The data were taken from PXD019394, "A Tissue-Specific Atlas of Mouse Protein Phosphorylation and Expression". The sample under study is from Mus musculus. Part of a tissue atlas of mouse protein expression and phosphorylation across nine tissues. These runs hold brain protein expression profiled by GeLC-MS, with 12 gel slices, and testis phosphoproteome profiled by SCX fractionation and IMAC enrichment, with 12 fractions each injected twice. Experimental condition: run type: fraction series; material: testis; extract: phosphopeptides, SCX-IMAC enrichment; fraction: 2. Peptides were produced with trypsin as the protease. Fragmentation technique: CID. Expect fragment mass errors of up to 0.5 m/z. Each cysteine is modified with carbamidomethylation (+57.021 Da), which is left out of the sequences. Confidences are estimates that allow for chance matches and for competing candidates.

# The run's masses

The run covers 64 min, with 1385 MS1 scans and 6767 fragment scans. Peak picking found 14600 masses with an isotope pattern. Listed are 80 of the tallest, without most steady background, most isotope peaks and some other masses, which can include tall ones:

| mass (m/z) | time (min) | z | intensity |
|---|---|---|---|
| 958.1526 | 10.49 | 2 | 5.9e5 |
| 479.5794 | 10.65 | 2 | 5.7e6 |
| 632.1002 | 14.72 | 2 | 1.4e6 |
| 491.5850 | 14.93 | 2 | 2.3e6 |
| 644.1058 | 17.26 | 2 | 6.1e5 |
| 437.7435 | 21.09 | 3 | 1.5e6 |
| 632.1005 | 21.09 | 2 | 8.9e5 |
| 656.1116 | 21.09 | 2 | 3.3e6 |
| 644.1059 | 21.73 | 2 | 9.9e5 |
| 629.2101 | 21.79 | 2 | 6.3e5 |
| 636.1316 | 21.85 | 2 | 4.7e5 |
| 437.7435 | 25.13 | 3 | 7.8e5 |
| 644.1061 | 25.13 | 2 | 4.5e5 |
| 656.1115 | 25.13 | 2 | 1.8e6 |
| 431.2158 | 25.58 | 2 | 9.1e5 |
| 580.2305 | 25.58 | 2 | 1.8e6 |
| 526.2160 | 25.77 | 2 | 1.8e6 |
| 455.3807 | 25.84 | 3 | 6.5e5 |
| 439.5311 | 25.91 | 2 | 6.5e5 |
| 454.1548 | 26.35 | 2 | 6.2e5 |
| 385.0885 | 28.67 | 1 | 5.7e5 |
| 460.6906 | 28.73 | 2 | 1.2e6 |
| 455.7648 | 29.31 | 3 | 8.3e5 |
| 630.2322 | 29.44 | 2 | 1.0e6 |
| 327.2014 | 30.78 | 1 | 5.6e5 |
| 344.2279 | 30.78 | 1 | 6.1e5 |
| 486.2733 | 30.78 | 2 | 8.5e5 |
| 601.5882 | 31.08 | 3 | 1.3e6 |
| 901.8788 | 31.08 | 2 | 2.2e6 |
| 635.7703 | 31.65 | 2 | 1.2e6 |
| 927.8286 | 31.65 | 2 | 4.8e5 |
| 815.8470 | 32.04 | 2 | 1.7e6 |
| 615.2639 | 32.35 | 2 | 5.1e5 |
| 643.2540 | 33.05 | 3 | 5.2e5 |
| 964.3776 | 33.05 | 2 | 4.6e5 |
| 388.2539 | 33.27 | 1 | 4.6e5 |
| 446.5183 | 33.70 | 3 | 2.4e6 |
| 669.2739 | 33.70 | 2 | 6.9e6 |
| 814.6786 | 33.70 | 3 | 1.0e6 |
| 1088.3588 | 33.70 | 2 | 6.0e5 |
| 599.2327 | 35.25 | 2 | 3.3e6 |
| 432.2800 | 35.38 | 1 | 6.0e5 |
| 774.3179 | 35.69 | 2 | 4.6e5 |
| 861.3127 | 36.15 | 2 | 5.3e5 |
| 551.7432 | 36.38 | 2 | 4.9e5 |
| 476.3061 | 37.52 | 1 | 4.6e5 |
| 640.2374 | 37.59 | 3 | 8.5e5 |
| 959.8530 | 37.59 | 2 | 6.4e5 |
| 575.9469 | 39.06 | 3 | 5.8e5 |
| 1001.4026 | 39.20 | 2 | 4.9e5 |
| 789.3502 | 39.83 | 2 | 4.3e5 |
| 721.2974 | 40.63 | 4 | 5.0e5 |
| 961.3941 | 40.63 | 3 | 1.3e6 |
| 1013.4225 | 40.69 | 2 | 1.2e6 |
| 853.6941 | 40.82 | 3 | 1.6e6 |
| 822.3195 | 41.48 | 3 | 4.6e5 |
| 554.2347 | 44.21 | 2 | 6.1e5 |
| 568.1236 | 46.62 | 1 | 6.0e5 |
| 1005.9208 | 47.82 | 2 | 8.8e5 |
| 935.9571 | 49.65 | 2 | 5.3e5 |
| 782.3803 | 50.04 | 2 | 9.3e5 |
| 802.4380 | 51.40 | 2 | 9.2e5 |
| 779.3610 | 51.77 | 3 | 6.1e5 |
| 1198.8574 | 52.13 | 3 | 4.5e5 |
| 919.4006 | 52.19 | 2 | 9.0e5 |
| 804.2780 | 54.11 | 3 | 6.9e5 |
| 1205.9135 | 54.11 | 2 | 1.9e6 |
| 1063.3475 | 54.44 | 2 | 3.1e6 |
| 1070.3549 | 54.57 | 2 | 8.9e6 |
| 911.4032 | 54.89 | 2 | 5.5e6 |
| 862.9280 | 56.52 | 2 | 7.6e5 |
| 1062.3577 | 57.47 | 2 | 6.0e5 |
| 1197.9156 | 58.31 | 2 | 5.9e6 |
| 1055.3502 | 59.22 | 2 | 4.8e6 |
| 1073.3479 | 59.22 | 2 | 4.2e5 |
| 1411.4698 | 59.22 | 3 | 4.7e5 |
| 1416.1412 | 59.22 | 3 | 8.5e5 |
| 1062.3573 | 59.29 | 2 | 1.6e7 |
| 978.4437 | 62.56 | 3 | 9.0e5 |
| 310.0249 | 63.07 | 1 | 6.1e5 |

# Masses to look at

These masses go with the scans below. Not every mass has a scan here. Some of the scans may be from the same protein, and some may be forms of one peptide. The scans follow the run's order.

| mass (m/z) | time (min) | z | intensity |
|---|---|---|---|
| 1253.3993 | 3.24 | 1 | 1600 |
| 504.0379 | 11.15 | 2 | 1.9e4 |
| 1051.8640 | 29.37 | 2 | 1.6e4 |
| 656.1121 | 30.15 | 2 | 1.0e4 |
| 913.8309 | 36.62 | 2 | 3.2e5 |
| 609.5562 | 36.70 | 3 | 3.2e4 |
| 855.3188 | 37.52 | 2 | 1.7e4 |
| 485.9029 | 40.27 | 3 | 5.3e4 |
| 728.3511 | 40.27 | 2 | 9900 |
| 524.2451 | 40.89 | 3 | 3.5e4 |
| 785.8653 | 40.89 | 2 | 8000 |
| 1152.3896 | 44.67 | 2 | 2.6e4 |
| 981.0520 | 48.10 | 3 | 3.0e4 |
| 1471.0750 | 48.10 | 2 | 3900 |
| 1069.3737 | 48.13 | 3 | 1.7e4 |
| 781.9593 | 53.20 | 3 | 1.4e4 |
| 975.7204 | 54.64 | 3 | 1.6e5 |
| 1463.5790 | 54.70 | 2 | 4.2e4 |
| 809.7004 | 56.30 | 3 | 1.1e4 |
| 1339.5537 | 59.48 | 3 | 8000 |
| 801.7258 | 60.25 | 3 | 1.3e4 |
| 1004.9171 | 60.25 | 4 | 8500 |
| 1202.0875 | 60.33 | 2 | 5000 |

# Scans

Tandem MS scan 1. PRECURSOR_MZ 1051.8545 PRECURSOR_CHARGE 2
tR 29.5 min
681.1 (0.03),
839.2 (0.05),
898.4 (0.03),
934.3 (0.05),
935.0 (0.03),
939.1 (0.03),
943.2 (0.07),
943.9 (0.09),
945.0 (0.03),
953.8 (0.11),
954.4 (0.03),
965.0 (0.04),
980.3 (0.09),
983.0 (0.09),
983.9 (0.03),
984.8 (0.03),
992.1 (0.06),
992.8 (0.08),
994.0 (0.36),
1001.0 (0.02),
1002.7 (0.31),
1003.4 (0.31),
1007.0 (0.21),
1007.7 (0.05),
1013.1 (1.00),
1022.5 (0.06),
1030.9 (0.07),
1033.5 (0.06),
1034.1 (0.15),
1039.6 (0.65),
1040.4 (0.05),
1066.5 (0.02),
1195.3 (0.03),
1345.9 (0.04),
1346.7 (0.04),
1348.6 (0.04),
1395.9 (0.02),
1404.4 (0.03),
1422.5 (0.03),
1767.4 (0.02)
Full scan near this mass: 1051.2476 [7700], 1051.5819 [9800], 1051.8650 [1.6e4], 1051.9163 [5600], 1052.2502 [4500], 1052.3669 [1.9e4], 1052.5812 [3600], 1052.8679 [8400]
Peaks accounted for: 681.1 -> y_6; 839.2 -> b_7; 1003.4 -> precursor-H3PO4 2+; 1022.5 -> y_9-H2O; 1040.4 -> y_9; 1066.5 -> b_10-H3PO4; 1195.3 -> b_11-H3PO4; 1404.4 -> b_12-H2O; 1422.5 -> b_12; 1767.4 -> b_15
Best hit: KLDAES(ph)DGS(ph)TEETDESET
Est. probability: 0.80
Runners-up: KLDAES(ph)DGST(ph)EETDESET - 0.05
The site of the modification is ambiguous.
Protein: Centriolar satellite-associated tubulin polyglutamylase complex regulator 1 (Cstpp1, Q8BHR8)

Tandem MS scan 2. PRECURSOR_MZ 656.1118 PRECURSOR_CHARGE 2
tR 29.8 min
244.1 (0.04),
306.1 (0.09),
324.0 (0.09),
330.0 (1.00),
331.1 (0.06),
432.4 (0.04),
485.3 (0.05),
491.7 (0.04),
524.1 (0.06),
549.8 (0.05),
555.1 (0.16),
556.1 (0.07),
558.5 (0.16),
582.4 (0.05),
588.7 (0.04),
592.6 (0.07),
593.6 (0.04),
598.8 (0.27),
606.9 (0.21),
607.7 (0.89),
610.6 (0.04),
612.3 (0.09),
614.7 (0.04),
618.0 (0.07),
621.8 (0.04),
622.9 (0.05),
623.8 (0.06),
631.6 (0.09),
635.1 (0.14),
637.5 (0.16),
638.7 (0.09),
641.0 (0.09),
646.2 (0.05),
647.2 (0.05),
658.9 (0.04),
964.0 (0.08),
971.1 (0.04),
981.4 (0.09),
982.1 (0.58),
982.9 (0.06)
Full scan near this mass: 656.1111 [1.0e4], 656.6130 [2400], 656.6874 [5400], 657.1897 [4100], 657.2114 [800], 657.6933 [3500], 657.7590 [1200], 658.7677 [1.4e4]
Peaks accounted for: no assignments
Best hit: unknown

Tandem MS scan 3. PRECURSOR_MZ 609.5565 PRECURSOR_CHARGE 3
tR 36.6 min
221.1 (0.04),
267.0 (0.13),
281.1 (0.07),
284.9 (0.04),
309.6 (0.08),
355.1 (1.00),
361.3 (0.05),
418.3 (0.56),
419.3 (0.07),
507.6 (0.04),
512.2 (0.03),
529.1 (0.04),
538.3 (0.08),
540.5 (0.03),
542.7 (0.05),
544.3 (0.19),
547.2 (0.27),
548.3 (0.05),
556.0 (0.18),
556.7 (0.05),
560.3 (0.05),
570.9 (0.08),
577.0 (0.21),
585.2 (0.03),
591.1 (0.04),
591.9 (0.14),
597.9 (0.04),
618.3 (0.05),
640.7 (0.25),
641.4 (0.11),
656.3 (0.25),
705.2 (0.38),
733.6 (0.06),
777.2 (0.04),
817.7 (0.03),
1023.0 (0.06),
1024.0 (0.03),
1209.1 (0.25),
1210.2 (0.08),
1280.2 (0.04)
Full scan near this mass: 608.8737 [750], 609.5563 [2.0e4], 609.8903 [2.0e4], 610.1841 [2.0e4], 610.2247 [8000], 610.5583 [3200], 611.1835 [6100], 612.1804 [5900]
Peaks accounted for: 309.6 -> y_6 2+; 361.3 -> y_3; 418.3 -> y_4; 419.3 -> y_4 isotope; 512.2 -> b_8 2+; 529.1 -> y_5-H2O; 547.2 -> y_5; 548.3 -> y_5 isotope; 556.0 -> b_10-H3PO4 2+; 560.3 -> b_5; 577.0 -> precursor-H3PO4 3+; 585.2 -> y_11-H3PO4 2+; 591.9 -> b_11-H3PO4 2+; 618.3 -> y_6; 640.7 -> b_11 2+; 656.3 -> b_12-H3PO4 2+; 705.2 -> b_12 2+; 733.6 -> b_13 2+; 777.2 -> b_14 2+; 1209.1 -> b_10; 1210.2 -> b_10 isotope; 1280.2 -> b_11
Best hit: MGLEES(ph)S(ph)EGEAEGSVR
Est. probability: 0.90
Protein: HIRA-interacting protein 3 (Hirip3, Q8BLH7)

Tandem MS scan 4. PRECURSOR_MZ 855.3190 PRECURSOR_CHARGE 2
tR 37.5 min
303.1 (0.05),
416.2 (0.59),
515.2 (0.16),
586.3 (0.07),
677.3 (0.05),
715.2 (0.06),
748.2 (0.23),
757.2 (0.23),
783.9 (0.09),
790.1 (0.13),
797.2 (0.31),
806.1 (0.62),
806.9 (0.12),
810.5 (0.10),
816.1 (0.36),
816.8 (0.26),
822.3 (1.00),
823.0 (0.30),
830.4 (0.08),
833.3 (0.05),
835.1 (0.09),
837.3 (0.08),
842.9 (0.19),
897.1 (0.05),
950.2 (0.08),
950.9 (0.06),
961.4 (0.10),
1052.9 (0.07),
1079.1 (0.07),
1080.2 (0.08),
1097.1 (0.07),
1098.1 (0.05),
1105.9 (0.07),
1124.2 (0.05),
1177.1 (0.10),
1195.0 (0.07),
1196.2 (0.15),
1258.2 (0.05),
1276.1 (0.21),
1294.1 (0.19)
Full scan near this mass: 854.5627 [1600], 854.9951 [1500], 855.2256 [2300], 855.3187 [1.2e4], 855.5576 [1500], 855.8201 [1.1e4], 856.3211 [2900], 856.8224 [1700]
Peaks accounted for: 303.1 -> y_2; 416.2 -> y_3; 515.2 -> y_4; 586.3 -> y_5; 677.3 -> y_12-H3PO4 2+; 715.2 -> y_6; 806.1 -> precursor-H3PO4 2+; 897.1 -> b_8-H3PO4; 1097.1 -> b_10-H3PO4; 1098.1 -> b_10-H3PO4 isotope; 1124.2 -> b_9; 1177.1 -> b_10-H2O; 1195.0 -> b_10; 1196.2 -> b_11-H3PO4; 1276.1 -> b_11-H2O; 1294.1 -> b_11
Best hit: EES(ph)GSS(ph)EEEAVLQR
Est. probability: 0.50
Runners-up: EESGS(ph)S(ph)EEEAVLQR - 0.25; EES(ph)GS(ph)SEEEAVLQR - 0.15
The site of the modification is ambiguous.
Protein: HIRA-interacting protein 3 (Hirip3, Q8BLH7)

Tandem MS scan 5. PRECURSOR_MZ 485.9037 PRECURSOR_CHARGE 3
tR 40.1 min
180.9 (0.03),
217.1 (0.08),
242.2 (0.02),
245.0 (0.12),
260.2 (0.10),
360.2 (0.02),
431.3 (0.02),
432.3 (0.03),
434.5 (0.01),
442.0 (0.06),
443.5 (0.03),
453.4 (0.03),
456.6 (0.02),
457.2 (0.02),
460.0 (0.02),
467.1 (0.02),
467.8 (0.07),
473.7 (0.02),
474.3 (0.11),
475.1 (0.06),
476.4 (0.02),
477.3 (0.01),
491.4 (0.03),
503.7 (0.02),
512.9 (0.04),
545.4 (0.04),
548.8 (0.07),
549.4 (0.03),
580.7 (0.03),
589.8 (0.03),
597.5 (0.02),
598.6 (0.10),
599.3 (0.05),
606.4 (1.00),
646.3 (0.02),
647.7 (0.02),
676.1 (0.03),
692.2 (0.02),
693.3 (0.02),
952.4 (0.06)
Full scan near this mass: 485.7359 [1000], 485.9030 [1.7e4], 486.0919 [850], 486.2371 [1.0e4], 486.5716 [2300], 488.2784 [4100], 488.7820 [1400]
Peaks accounted for: 217.1 -> a_2 or y_4 2+; 245.0 -> b_2; 260.2 -> y_2; 360.2 -> b_3; 432.3 -> y_4; 491.4 -> y_9 2+; 512.9 -> b_9 2+; 545.4 -> y_5; 548.8 -> y_10 2+; 589.8 -> b_11-H2O 2+; 597.5 -> y_11-H2O 2+; 598.6 -> b_11 2+; 606.4 -> y_11 2+
Best hit: DEDDVHVTIGDIK
Est. probability: 0.99
Protein: Pre-mRNA 3'-end-processing factor FIP1 (Fip1l1, Q9D824)

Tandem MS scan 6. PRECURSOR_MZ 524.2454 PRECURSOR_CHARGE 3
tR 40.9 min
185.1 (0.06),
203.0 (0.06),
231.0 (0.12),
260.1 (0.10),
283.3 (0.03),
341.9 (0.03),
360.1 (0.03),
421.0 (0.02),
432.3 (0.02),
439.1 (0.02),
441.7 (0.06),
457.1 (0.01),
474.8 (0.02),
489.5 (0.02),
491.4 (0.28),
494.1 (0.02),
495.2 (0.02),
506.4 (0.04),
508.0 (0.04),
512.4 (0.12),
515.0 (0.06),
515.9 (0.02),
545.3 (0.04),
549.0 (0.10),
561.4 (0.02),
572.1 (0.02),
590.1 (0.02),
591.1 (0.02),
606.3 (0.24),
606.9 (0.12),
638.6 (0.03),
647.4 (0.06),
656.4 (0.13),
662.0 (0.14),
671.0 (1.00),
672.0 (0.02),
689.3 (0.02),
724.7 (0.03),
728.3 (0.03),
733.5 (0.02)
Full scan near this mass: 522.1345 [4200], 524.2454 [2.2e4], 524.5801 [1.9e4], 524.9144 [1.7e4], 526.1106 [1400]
Against scan 5, this peptide measures about 115.03 Da heavier. Shared peaks include scan 5's y_2, y_5, y_9 2+, y_10 2+ and y_11 2+. Shifted by that mass, divided by the ion's charge: scan 5's b_2 to 360.1 (b_3 here), b_11 2+ to 656.4 (b_12 2+ here).
Peaks accounted for: 203.0 -> a_2; 231.0 -> b_2; 260.1 -> y_2; 360.1 -> b_3; 441.7 -> y_8 2+; 491.4 -> y_9 2+; 545.3 -> y_5; 549.0 -> y_10 2+; 590.1 -> b_5; 606.3 -> y_11 2+; 656.4 -> b_12 2+; 662.0 -> y_12-H2O 2+; 671.0 -> y_12 2+
Best hit: DDEDDVHVTIGDIK
Est. probability: 0.99
Protein: Pre-mRNA 3'-end-processing factor FIP1 (Fip1l1, Q9D824)

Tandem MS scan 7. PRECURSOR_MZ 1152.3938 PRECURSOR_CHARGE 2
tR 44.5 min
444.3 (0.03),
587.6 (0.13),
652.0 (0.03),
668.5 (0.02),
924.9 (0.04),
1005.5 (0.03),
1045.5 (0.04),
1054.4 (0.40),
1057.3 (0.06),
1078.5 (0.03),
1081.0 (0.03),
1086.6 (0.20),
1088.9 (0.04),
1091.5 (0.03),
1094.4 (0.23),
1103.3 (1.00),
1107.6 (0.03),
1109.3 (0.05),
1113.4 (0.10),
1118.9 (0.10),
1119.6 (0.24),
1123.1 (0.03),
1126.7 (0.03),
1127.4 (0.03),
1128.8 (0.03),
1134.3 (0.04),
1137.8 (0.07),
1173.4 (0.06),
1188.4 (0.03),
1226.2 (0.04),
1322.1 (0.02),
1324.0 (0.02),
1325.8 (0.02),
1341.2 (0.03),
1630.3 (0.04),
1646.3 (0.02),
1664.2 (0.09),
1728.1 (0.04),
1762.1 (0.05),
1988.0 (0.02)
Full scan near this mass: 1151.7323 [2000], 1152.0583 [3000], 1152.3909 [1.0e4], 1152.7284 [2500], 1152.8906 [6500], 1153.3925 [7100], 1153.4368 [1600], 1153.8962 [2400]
Peaks accounted for: 444.3 -> y_4; 1057.3 -> y_9-H3PO4; 1078.5 -> b_9; 1103.3 -> precursor-H3PO4 2+
Best hit: LPYS(ph)DGYSDAS(ph)DDS(ph)FPEAK
Est. probability: 0.20
Runners-up: LPYSDGYS(ph)DAS(ph)DDS(ph)FPEAK - 0.15; LPYSDGY(ph)SDAS(ph)DDS(ph)FPEAK - 0.10; LPY(ph)SDGYSDAS(ph)DDS(ph)FPEAK - 0.05; other - 0.50
The site of the modification is ambiguous.
Protein: CTP synthase 2 (Ctps2, P70303), if the peptide is right

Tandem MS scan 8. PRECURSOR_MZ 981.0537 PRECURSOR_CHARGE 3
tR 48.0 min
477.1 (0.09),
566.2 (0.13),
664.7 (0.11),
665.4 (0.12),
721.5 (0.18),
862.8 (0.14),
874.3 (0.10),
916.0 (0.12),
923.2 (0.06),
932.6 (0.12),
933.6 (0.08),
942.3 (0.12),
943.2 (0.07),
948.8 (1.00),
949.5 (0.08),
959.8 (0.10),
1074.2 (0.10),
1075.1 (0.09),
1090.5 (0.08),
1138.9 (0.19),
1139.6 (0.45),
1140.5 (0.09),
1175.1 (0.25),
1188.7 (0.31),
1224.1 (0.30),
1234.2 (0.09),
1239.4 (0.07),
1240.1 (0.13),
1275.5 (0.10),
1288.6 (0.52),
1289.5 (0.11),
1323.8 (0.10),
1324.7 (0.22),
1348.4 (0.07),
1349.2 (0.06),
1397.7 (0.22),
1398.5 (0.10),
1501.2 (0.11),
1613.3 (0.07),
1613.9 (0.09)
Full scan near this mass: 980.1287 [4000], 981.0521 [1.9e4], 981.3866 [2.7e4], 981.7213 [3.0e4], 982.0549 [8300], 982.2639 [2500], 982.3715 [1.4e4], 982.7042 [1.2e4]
Peaks accounted for: 477.1 -> y_4-H2O; 566.2 -> y_5; 664.7 -> b_11 2+; 665.4 -> y_6; 721.5 -> b_12 2+; 862.8 -> b_14 2+ or y_15-H2O 2+; 874.3 -> b_7; 923.2 -> y_8; 932.6 -> b_16-H3PO4 2+; 948.8 -> precursor-H3PO4 3+; 1138.9 -> b_19 2+; 1175.1 -> b_21-H3PO4 2+; 1188.7 -> b_20 2+; 1224.1 -> b_21 2+; 1234.2 -> y_21 2+; 1239.4 -> b_22-H3PO4 2+; 1288.6 -> b_22 2+; 1348.4 -> b_24-H3PO4 2+; 1397.7 -> b_24 2+; 1613.3 -> y_14
Best hit: SCLLDREPVEELS(ph)DS(ph)AGEEVAEAM(ox)E
Est. probability: 0.90
Runners-up: S(ph)CLLDREPVEELSDS(ph)AGEEVAEAM(ox)E - 0.05
The site of the modification is ambiguous.
Protein: Ribonuclease P/MRP protein subunit POP5 (Pop5, Q9DB28)

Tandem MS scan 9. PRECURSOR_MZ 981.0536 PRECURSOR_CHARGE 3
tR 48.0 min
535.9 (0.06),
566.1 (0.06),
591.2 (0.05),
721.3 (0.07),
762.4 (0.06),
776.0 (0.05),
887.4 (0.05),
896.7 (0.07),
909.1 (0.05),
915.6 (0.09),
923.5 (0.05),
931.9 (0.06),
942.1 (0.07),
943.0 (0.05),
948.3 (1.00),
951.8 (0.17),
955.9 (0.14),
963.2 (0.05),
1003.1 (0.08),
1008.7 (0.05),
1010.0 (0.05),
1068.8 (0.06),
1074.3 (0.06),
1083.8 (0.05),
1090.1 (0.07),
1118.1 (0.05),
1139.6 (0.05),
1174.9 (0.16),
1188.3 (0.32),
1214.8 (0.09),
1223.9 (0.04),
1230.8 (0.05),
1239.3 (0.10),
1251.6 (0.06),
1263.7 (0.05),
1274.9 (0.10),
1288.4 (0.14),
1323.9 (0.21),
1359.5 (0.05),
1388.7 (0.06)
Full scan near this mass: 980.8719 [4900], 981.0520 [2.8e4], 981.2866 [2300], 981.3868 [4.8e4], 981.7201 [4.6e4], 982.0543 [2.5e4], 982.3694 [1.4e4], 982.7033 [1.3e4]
The same precursor as scan 8 and at about the same time. The peaks in common include scan 8's b_12 2+, b_20 2+, b_22 2+, y_5 and y_8.
Peaks accounted for: 535.9 -> b_9 2+; 566.1 -> y_5; 721.3 -> b_12 2+; 923.5 -> y_8; 948.3 -> precursor-H3PO4 3+; 1010.0 -> b_17 2+; 1139.6 -> b_20-H3PO4 2+; 1174.9 -> b_21-H3PO4 2+; 1188.3 -> b_20 2+; 1239.3 -> b_22-H3PO4 2+; 1274.9 -> b_23-H3PO4 2+; 1288.4 -> b_22 2+; 1323.9 -> b_23 2+; 1388.7 -> b_24-H2O 2+
Best hit: SCLLDREPVEELS(ph)DS(ph)AGEEVAEAM(ox)E
Est. probability: 0.50
Runners-up: S(ph)CLLDREPVEELSDS(ph)AGEEVAEAM(ox)E - 0.20; S(ph)CLLDREPVEELS(ph)DSAGEEVAEAM(ox)E - 0.20
The site of the modification is ambiguous.
Protein: Ribonuclease P/MRP protein subunit POP5 (Pop5, Q9DB28)

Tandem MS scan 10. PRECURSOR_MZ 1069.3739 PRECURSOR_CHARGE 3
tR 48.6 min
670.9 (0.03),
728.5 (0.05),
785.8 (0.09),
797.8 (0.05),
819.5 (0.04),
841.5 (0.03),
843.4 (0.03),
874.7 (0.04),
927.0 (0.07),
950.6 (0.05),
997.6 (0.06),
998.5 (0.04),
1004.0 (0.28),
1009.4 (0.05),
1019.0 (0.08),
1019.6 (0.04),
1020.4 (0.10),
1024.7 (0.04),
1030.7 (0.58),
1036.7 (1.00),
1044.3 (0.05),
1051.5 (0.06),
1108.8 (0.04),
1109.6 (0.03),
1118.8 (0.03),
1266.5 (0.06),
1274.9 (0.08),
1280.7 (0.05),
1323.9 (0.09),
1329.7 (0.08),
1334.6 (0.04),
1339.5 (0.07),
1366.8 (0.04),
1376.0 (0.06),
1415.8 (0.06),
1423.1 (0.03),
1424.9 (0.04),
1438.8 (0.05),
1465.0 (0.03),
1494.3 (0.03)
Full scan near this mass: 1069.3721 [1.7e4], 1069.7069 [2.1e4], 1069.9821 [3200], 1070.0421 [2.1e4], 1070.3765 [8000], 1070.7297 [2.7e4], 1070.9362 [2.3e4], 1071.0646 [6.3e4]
Peaks accounted for: 670.9 -> y_12 2+; 785.8 -> y_14 2+; 843.4 -> y_15 2+; 1004.0 -> y_26-H3PO4 3+; 1019.0 -> y_18-H3PO4 2+; 1030.7 -> y_26-H2O 3+ or y_26-NH3 3+; 1036.7 -> precursor-H3PO4 3+; 1266.5 -> y_21 2+; 1274.9 -> y_22-H3PO4 2+; 1323.9 -> y_22 2+; 1424.9 -> b_25-H3PO4 2+
Best hit: VTETEDDS(ph)DS(ph)DS(ph)DDDEDDVHVTIGDIK
Est. probability: 0.80
Runners-up: other - 0.20
Protein: Pre-mRNA 3'-end-processing factor FIP1 (Fip1l1, Q9D824), if the peptide is right

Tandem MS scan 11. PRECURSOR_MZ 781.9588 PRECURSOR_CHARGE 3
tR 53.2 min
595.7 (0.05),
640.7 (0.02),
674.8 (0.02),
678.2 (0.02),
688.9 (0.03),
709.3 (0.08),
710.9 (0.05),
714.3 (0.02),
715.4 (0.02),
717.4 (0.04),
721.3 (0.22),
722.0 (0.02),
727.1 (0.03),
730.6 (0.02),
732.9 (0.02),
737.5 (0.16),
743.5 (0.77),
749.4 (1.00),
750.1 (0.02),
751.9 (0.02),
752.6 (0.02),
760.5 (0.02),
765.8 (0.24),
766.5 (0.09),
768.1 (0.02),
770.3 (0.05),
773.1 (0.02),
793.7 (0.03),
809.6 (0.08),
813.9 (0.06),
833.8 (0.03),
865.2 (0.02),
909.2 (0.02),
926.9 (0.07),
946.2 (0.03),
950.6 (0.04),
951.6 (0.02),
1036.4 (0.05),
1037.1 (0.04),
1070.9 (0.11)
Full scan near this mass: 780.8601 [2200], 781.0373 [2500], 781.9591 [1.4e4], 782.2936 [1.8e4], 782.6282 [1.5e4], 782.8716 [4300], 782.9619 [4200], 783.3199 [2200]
Peaks accounted for: 709.3 -> b_12 2+; 721.3 -> y_18 3+; 727.1 -> y_6; 749.4 -> precursor-H3PO4 3+; 765.8 -> b_13 2+; 809.6 -> b_14 2+; 813.9 -> y_7; 833.8 -> y_14 2+; 926.9 -> y_15 2+; 950.6 -> b_16 2+; 1036.4 -> b_18 2+; 1070.9 -> b_19-H3PO4 2+
Best hit: (pyro)-QAPPDWSHMRDIISS(ph)DGDS(ph)S
Est. probability: 0.40
Runners-up: (pyro)-QAPPDWS(ph)HMRDIISSDGDS(ph)S - 0.15; (pyro)-QAPPDWSHMRDIISS(ph)DGDSS(ph) - 0.15; (pyro)-QAPPDWSHMRDIIS(ph)SDGDS(ph)S - 0.10; other - 0.20
The site of the modification is ambiguous.
Protein: HIRA-interacting protein 3 (Hirip3, Q8BLH7), if the peptide is right

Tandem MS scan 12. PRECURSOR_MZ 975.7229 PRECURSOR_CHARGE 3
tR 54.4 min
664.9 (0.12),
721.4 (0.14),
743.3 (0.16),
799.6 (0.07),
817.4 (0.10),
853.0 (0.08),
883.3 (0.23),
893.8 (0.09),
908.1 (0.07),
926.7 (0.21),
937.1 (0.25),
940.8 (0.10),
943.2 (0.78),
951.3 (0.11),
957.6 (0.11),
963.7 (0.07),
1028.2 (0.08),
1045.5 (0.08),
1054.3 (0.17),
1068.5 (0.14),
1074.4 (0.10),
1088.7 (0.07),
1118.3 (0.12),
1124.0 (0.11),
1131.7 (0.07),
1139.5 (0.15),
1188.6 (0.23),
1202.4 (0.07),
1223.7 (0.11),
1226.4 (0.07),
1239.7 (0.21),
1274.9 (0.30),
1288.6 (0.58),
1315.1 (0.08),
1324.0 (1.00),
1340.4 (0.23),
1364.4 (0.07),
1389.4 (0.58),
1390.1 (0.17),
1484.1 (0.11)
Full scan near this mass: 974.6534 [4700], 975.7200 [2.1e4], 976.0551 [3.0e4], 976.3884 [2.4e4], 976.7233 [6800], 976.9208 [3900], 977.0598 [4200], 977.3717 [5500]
Against scan 8, the neutral mass is about 15.99 Da lighter. Shared peaks include scan 8's b_11 2+, b_12 2+, b_20 2+ and b_22 2+. Shifted by that mass, divided by the ion's charge: scan 8's b_24 2+ to 1389.4, y_21 2+ to 1226.4.
Peaks accounted for: 664.9 -> b_11 2+; 721.4 -> b_12 2+; 937.1 -> b_15-H2O 2+; 943.2 -> precursor-H3PO4 3+; 1074.4 -> b_18 2+; 1188.6 -> b_20 2+; 1202.4 -> y_11; 1226.4 -> y_21 2+; 1239.7 -> b_22-H3PO4 2+; 1288.6 -> b_22 2+; 1315.1 -> b_23-H2O 2+; 1324.0 -> b_23 2+; 1389.4 -> b_24 2+
Best hit: SCLLDREPVEELS(ph)DS(ph)AGEEVAEAME
Est. probability: 0.70
Runners-up: S(ph)CLLDREPVEELSDS(ph)AGEEVAEAME - 0.10; S(ph)CLLDREPVEELS(ph)DSAGEEVAEAME - 0.10
The site of the modification is ambiguous.
Protein: Ribonuclease P/MRP protein subunit POP5 (Pop5, Q9DB28)

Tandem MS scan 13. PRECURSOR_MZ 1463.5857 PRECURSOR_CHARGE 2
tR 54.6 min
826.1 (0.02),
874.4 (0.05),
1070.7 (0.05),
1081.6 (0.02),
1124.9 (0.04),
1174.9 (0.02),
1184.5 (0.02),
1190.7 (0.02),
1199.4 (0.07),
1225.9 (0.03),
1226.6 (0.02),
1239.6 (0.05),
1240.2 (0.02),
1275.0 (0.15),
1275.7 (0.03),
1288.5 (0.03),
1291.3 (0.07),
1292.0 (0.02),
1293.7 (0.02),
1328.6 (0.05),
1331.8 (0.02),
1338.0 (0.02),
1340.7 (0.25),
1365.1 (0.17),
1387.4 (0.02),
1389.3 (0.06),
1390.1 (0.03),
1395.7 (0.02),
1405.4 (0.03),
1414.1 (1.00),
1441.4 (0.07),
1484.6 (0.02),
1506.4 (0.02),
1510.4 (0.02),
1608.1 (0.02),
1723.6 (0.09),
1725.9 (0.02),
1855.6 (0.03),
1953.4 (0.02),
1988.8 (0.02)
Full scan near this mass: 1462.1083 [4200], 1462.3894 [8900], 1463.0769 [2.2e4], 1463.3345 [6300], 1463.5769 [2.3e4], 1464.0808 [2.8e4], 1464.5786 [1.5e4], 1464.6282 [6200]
Peaks accounted for: 874.4 -> b_7; 1070.7 -> b_9; 1184.5 -> y_11-H2O; 1199.4 -> b_10; 1239.6 -> b_22-H3PO4 2+; 1275.0 -> b_23-H3PO4 2+; 1288.5 -> b_22 2+; 1328.6 -> b_11; 1340.7 -> b_24-H3PO4 2+; 1414.1 -> precursor-H3PO4 2+; 1723.6 -> b_14; 1855.6 -> y_16
Best hit: SCLLDREPVEELS(ph)DS(ph)AGEEVAEAME via the M+1 peak
Est. probability: 0.90
Protein: Ribonuclease P/MRP protein subunit POP5 (Pop5, Q9DB28)

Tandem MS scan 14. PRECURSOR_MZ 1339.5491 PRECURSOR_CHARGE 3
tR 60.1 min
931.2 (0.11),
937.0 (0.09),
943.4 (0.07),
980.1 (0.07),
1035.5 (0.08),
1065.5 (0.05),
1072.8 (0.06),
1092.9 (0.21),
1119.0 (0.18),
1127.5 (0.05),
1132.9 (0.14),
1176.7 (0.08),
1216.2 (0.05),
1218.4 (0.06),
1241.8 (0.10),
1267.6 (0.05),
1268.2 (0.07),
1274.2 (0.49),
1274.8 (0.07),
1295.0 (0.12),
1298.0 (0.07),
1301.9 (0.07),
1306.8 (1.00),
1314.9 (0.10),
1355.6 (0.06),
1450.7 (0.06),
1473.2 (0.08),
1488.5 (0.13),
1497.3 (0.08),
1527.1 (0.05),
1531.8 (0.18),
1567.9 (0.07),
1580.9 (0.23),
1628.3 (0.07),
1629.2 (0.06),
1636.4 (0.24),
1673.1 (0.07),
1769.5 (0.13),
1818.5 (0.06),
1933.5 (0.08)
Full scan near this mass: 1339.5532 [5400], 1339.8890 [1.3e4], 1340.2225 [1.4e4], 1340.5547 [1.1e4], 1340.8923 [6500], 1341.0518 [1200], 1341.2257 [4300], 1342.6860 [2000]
Peaks accounted for: 937.0 -> y_16 2+; 943.4 -> b_10; 1132.9 -> y_20-H2O 2+ or b_22-H3PO4 2+; 1176.7 -> y_21-H3PO4 2+; 1298.0 -> y_22-H2O 2+; 1473.2 -> y_25 2+ or b_27 2+; 1488.5 -> y_26-H3PO4 2+; 1567.9 -> b_15; 1580.9 -> y_27 2+; 1636.4 -> y_14-H2O; 1673.1 -> y_29 2+
Best hit: GPLLFSGALSEGQFYS(ph)PPESFAGS(ph)DNES(ph)DEEVTGKK
Est. probability: 0.20
Runners-up: GPLLFSGALSEGQFYS(ph)PPES(ph)FAGSDNES(ph)DEEVTGKK - 0.15; GPLLFSGALSEGQFYS(ph)PPES(ph)FAGS(ph)DNESDEEVTGKK - 0.15; GPLLFSGALSEGQFYS(ph)PPESFAGSDNES(ph)DEEVT(ph)GKK - 0.10; other - 0.40
The site of the modification is ambiguous.
Protein: StAR-related lipid transfer protein 3 (Stard3, Q61542), if the peptide is right

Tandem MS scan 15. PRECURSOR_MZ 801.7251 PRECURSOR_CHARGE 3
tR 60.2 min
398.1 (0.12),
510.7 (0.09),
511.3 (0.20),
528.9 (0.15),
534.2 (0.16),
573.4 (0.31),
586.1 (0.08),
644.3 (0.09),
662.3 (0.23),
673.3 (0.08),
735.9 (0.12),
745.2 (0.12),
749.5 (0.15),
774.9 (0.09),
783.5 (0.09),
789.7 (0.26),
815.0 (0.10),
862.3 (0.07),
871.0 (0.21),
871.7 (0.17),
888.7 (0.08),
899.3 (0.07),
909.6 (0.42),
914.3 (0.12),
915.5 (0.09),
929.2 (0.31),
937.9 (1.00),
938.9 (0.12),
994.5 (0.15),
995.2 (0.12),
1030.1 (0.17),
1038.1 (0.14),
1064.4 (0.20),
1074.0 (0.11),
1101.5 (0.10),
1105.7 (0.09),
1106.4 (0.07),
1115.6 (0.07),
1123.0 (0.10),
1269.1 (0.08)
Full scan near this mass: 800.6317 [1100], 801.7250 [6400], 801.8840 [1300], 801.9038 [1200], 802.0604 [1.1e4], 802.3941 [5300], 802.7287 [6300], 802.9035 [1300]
Peaks accounted for: 398.1 -> b_4-H2O; 511.3 -> b_5-H2O; 534.2 -> y_4; 573.4 -> y_9 2+; 586.1 -> b_6; 644.3 -> y_5-H2O; 662.3 -> y_5; 673.3 -> b_7; 745.2 -> y_12 2+; 749.5 -> b_14-H2O 2+; 815.0 -> b_15 2+; 862.3 -> b_16-H2O 2+; 871.7 -> b_16 2+; 909.6 -> y_15 2+; 914.3 -> b_9; 915.5 -> b_9 isotope; 937.9 -> y_16 2+; 994.5 -> y_17 2+; 1038.1 -> y_18 2+; 1064.4 -> b_19 2+ or y_19-H2O 2+; 1123.0 -> y_20 2+
Best hit: (carb)-DVASLGSQLQDTQELLQEETR
Est. probability: 0.85
Runners-up: other - 0.15
Protein: Myosin-11 (Myh11, O08638)

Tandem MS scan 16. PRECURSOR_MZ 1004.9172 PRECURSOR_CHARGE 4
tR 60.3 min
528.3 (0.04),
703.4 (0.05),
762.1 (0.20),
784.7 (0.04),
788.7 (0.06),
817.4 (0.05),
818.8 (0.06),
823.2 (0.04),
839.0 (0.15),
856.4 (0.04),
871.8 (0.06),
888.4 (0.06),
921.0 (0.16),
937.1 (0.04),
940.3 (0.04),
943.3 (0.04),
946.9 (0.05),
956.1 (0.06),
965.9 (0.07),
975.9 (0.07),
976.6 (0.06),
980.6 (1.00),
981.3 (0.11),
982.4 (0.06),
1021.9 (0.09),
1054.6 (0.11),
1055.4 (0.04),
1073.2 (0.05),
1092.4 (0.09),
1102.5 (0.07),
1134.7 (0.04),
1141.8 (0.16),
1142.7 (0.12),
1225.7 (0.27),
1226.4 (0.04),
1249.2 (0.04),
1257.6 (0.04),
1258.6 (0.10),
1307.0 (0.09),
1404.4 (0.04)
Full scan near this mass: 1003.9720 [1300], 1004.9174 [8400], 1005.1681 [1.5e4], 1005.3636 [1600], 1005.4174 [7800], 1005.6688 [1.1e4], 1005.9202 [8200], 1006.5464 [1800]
Peaks accounted for: 528.3 -> b_5; 817.4 -> y_21 3+; 856.4 -> b_9; 871.8 -> y_22 3+; 921.0 -> y_23 3+; 937.1 -> y_16 2+; 943.3 -> b_10; 956.1 -> b_18-H2O 2+; 980.6 -> precursor-H3PO4 4+; 1021.9 -> y_27-H3PO4 3+; 1054.6 -> b_11-H2O or y_27 3+; 1073.2 -> b_20 2+; 1092.4 -> y_28 3+; 1141.8 -> y_20 2+; 1225.7 -> y_21 2+; 1257.6 -> b_13; 1307.0 -> y_22 2+
Best hit: GPLLFSGALSEGQFYS(ph)PPESFAGS(ph)DNES(ph)DEEVTGKK
Est. probability: 0.15
Runners-up: GPLLFSGALSEGQFYS(ph)PPES(ph)FAGS(ph)DNESDEEVTGKK - 0.15; GPLLFSGALSEGQFYS(ph)PPES(ph)FAGSDNES(ph)DEEVTGKK - 0.15; GPLLFSGALSEGQFYS(ph)PPESFAGSDNES(ph)DEEVT(ph)GKK - 0.10; other - 0.45
The site of the modification is ambiguous.
Protein: StAR-related lipid transfer protein 3 (Stard3, Q61542), if the peptide is right

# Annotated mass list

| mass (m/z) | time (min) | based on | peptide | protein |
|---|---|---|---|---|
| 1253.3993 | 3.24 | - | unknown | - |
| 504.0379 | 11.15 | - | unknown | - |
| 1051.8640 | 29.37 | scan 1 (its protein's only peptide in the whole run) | KLDAES(ph)DGS(ph)TEETDESET (site uncertain) | Cstpp1 (rests on one peptide) |
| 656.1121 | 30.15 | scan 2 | unknown | - |
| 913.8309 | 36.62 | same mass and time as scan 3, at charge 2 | MGLEES(ph)S(ph)EGEAEGSVR | Hirip3 |
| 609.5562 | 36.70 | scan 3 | MGLEES(ph)S(ph)EGEAEGSVR | Hirip3 |
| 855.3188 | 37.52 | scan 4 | EES(ph)GSS(ph)EEEAVLQR (site uncertain) | Hirip3 |
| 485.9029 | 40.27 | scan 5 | DEDDVHVTIGDIK | Fip1l1 |
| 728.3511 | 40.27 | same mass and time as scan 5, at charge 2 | DEDDVHVTIGDIK | Fip1l1 |
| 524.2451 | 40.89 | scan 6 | DDEDDVHVTIGDIK | Fip1l1 |
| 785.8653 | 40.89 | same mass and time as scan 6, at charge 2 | DDEDDVHVTIGDIK | Fip1l1 |
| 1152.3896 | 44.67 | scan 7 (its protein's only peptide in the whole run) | LPYS(ph)DGYSDAS(ph)DDS(ph)FPEAK (only a guess) | Ctps2, if the peptide is right (rests on one peptide) |
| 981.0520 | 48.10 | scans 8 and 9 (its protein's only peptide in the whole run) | SCLLDREPVEELS(ph)DS(ph)AGEEVAEAM(ox)E (site uncertain) | Pop5 (rests on one peptide) |
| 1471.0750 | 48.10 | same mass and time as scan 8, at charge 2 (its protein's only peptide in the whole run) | SCLLDREPVEELS(ph)DS(ph)AGEEVAEAM(ox)E (site uncertain) | Pop5 (rests on one peptide) |
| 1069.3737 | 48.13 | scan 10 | VTETEDDS(ph)DS(ph)DS(ph)DDDEDDVHVTIGDIK (uncertain) | Fip1l1, if the peptide is right |
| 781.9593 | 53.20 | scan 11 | (pyro)-QAPPDWSHMRDIISS(ph)DGDS(ph)S (only a guess) | Hirip3, if the peptide is right |
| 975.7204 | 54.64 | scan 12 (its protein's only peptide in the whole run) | SCLLDREPVEELS(ph)DS(ph)AGEEVAEAME (site uncertain) | Pop5 (rests on one peptide) |
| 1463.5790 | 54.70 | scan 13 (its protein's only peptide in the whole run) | SCLLDREPVEELS(ph)DS(ph)AGEEVAEAME via the M+1 peak | Pop5 (rests on one peptide) |
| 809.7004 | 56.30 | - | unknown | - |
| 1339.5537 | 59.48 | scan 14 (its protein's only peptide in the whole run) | GPLLFSGALSEGQFYS(ph)PPESFAGS(ph)DNES(ph)DEEVTGKK (only a guess) | Stard3, if the peptide is right (rests on one peptide) |
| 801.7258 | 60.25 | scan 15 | (carb)-DVASLGSQLQDTQELLQEETR | Myh11 |
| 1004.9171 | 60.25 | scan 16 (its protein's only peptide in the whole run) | GPLLFSGALSEGQFYS(ph)PPESFAGS(ph)DNES(ph)DEEVTGKK (only a guess) | Stard3, if the peptide is right (rests on one peptide) |
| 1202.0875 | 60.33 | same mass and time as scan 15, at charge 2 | (carb)-DVASLGSQLQDTQELLQEETR | Myh11 |

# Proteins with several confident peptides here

- Scans 3 and 4: 2 peptides of HIRA-interacting protein 3 (Hirip3, Q8BLH7). These scans cover residues 147-162 and 203-216 of its 601 residues. Scan 11 may belong here too.
- Scans 5 and 6: 2 peptides of Pre-mRNA 3'-end-processing factor FIP1 (Fip1l1, Q9D824). These scans cover residues 90-103 of its 581 residues. Scan 10 may belong here too.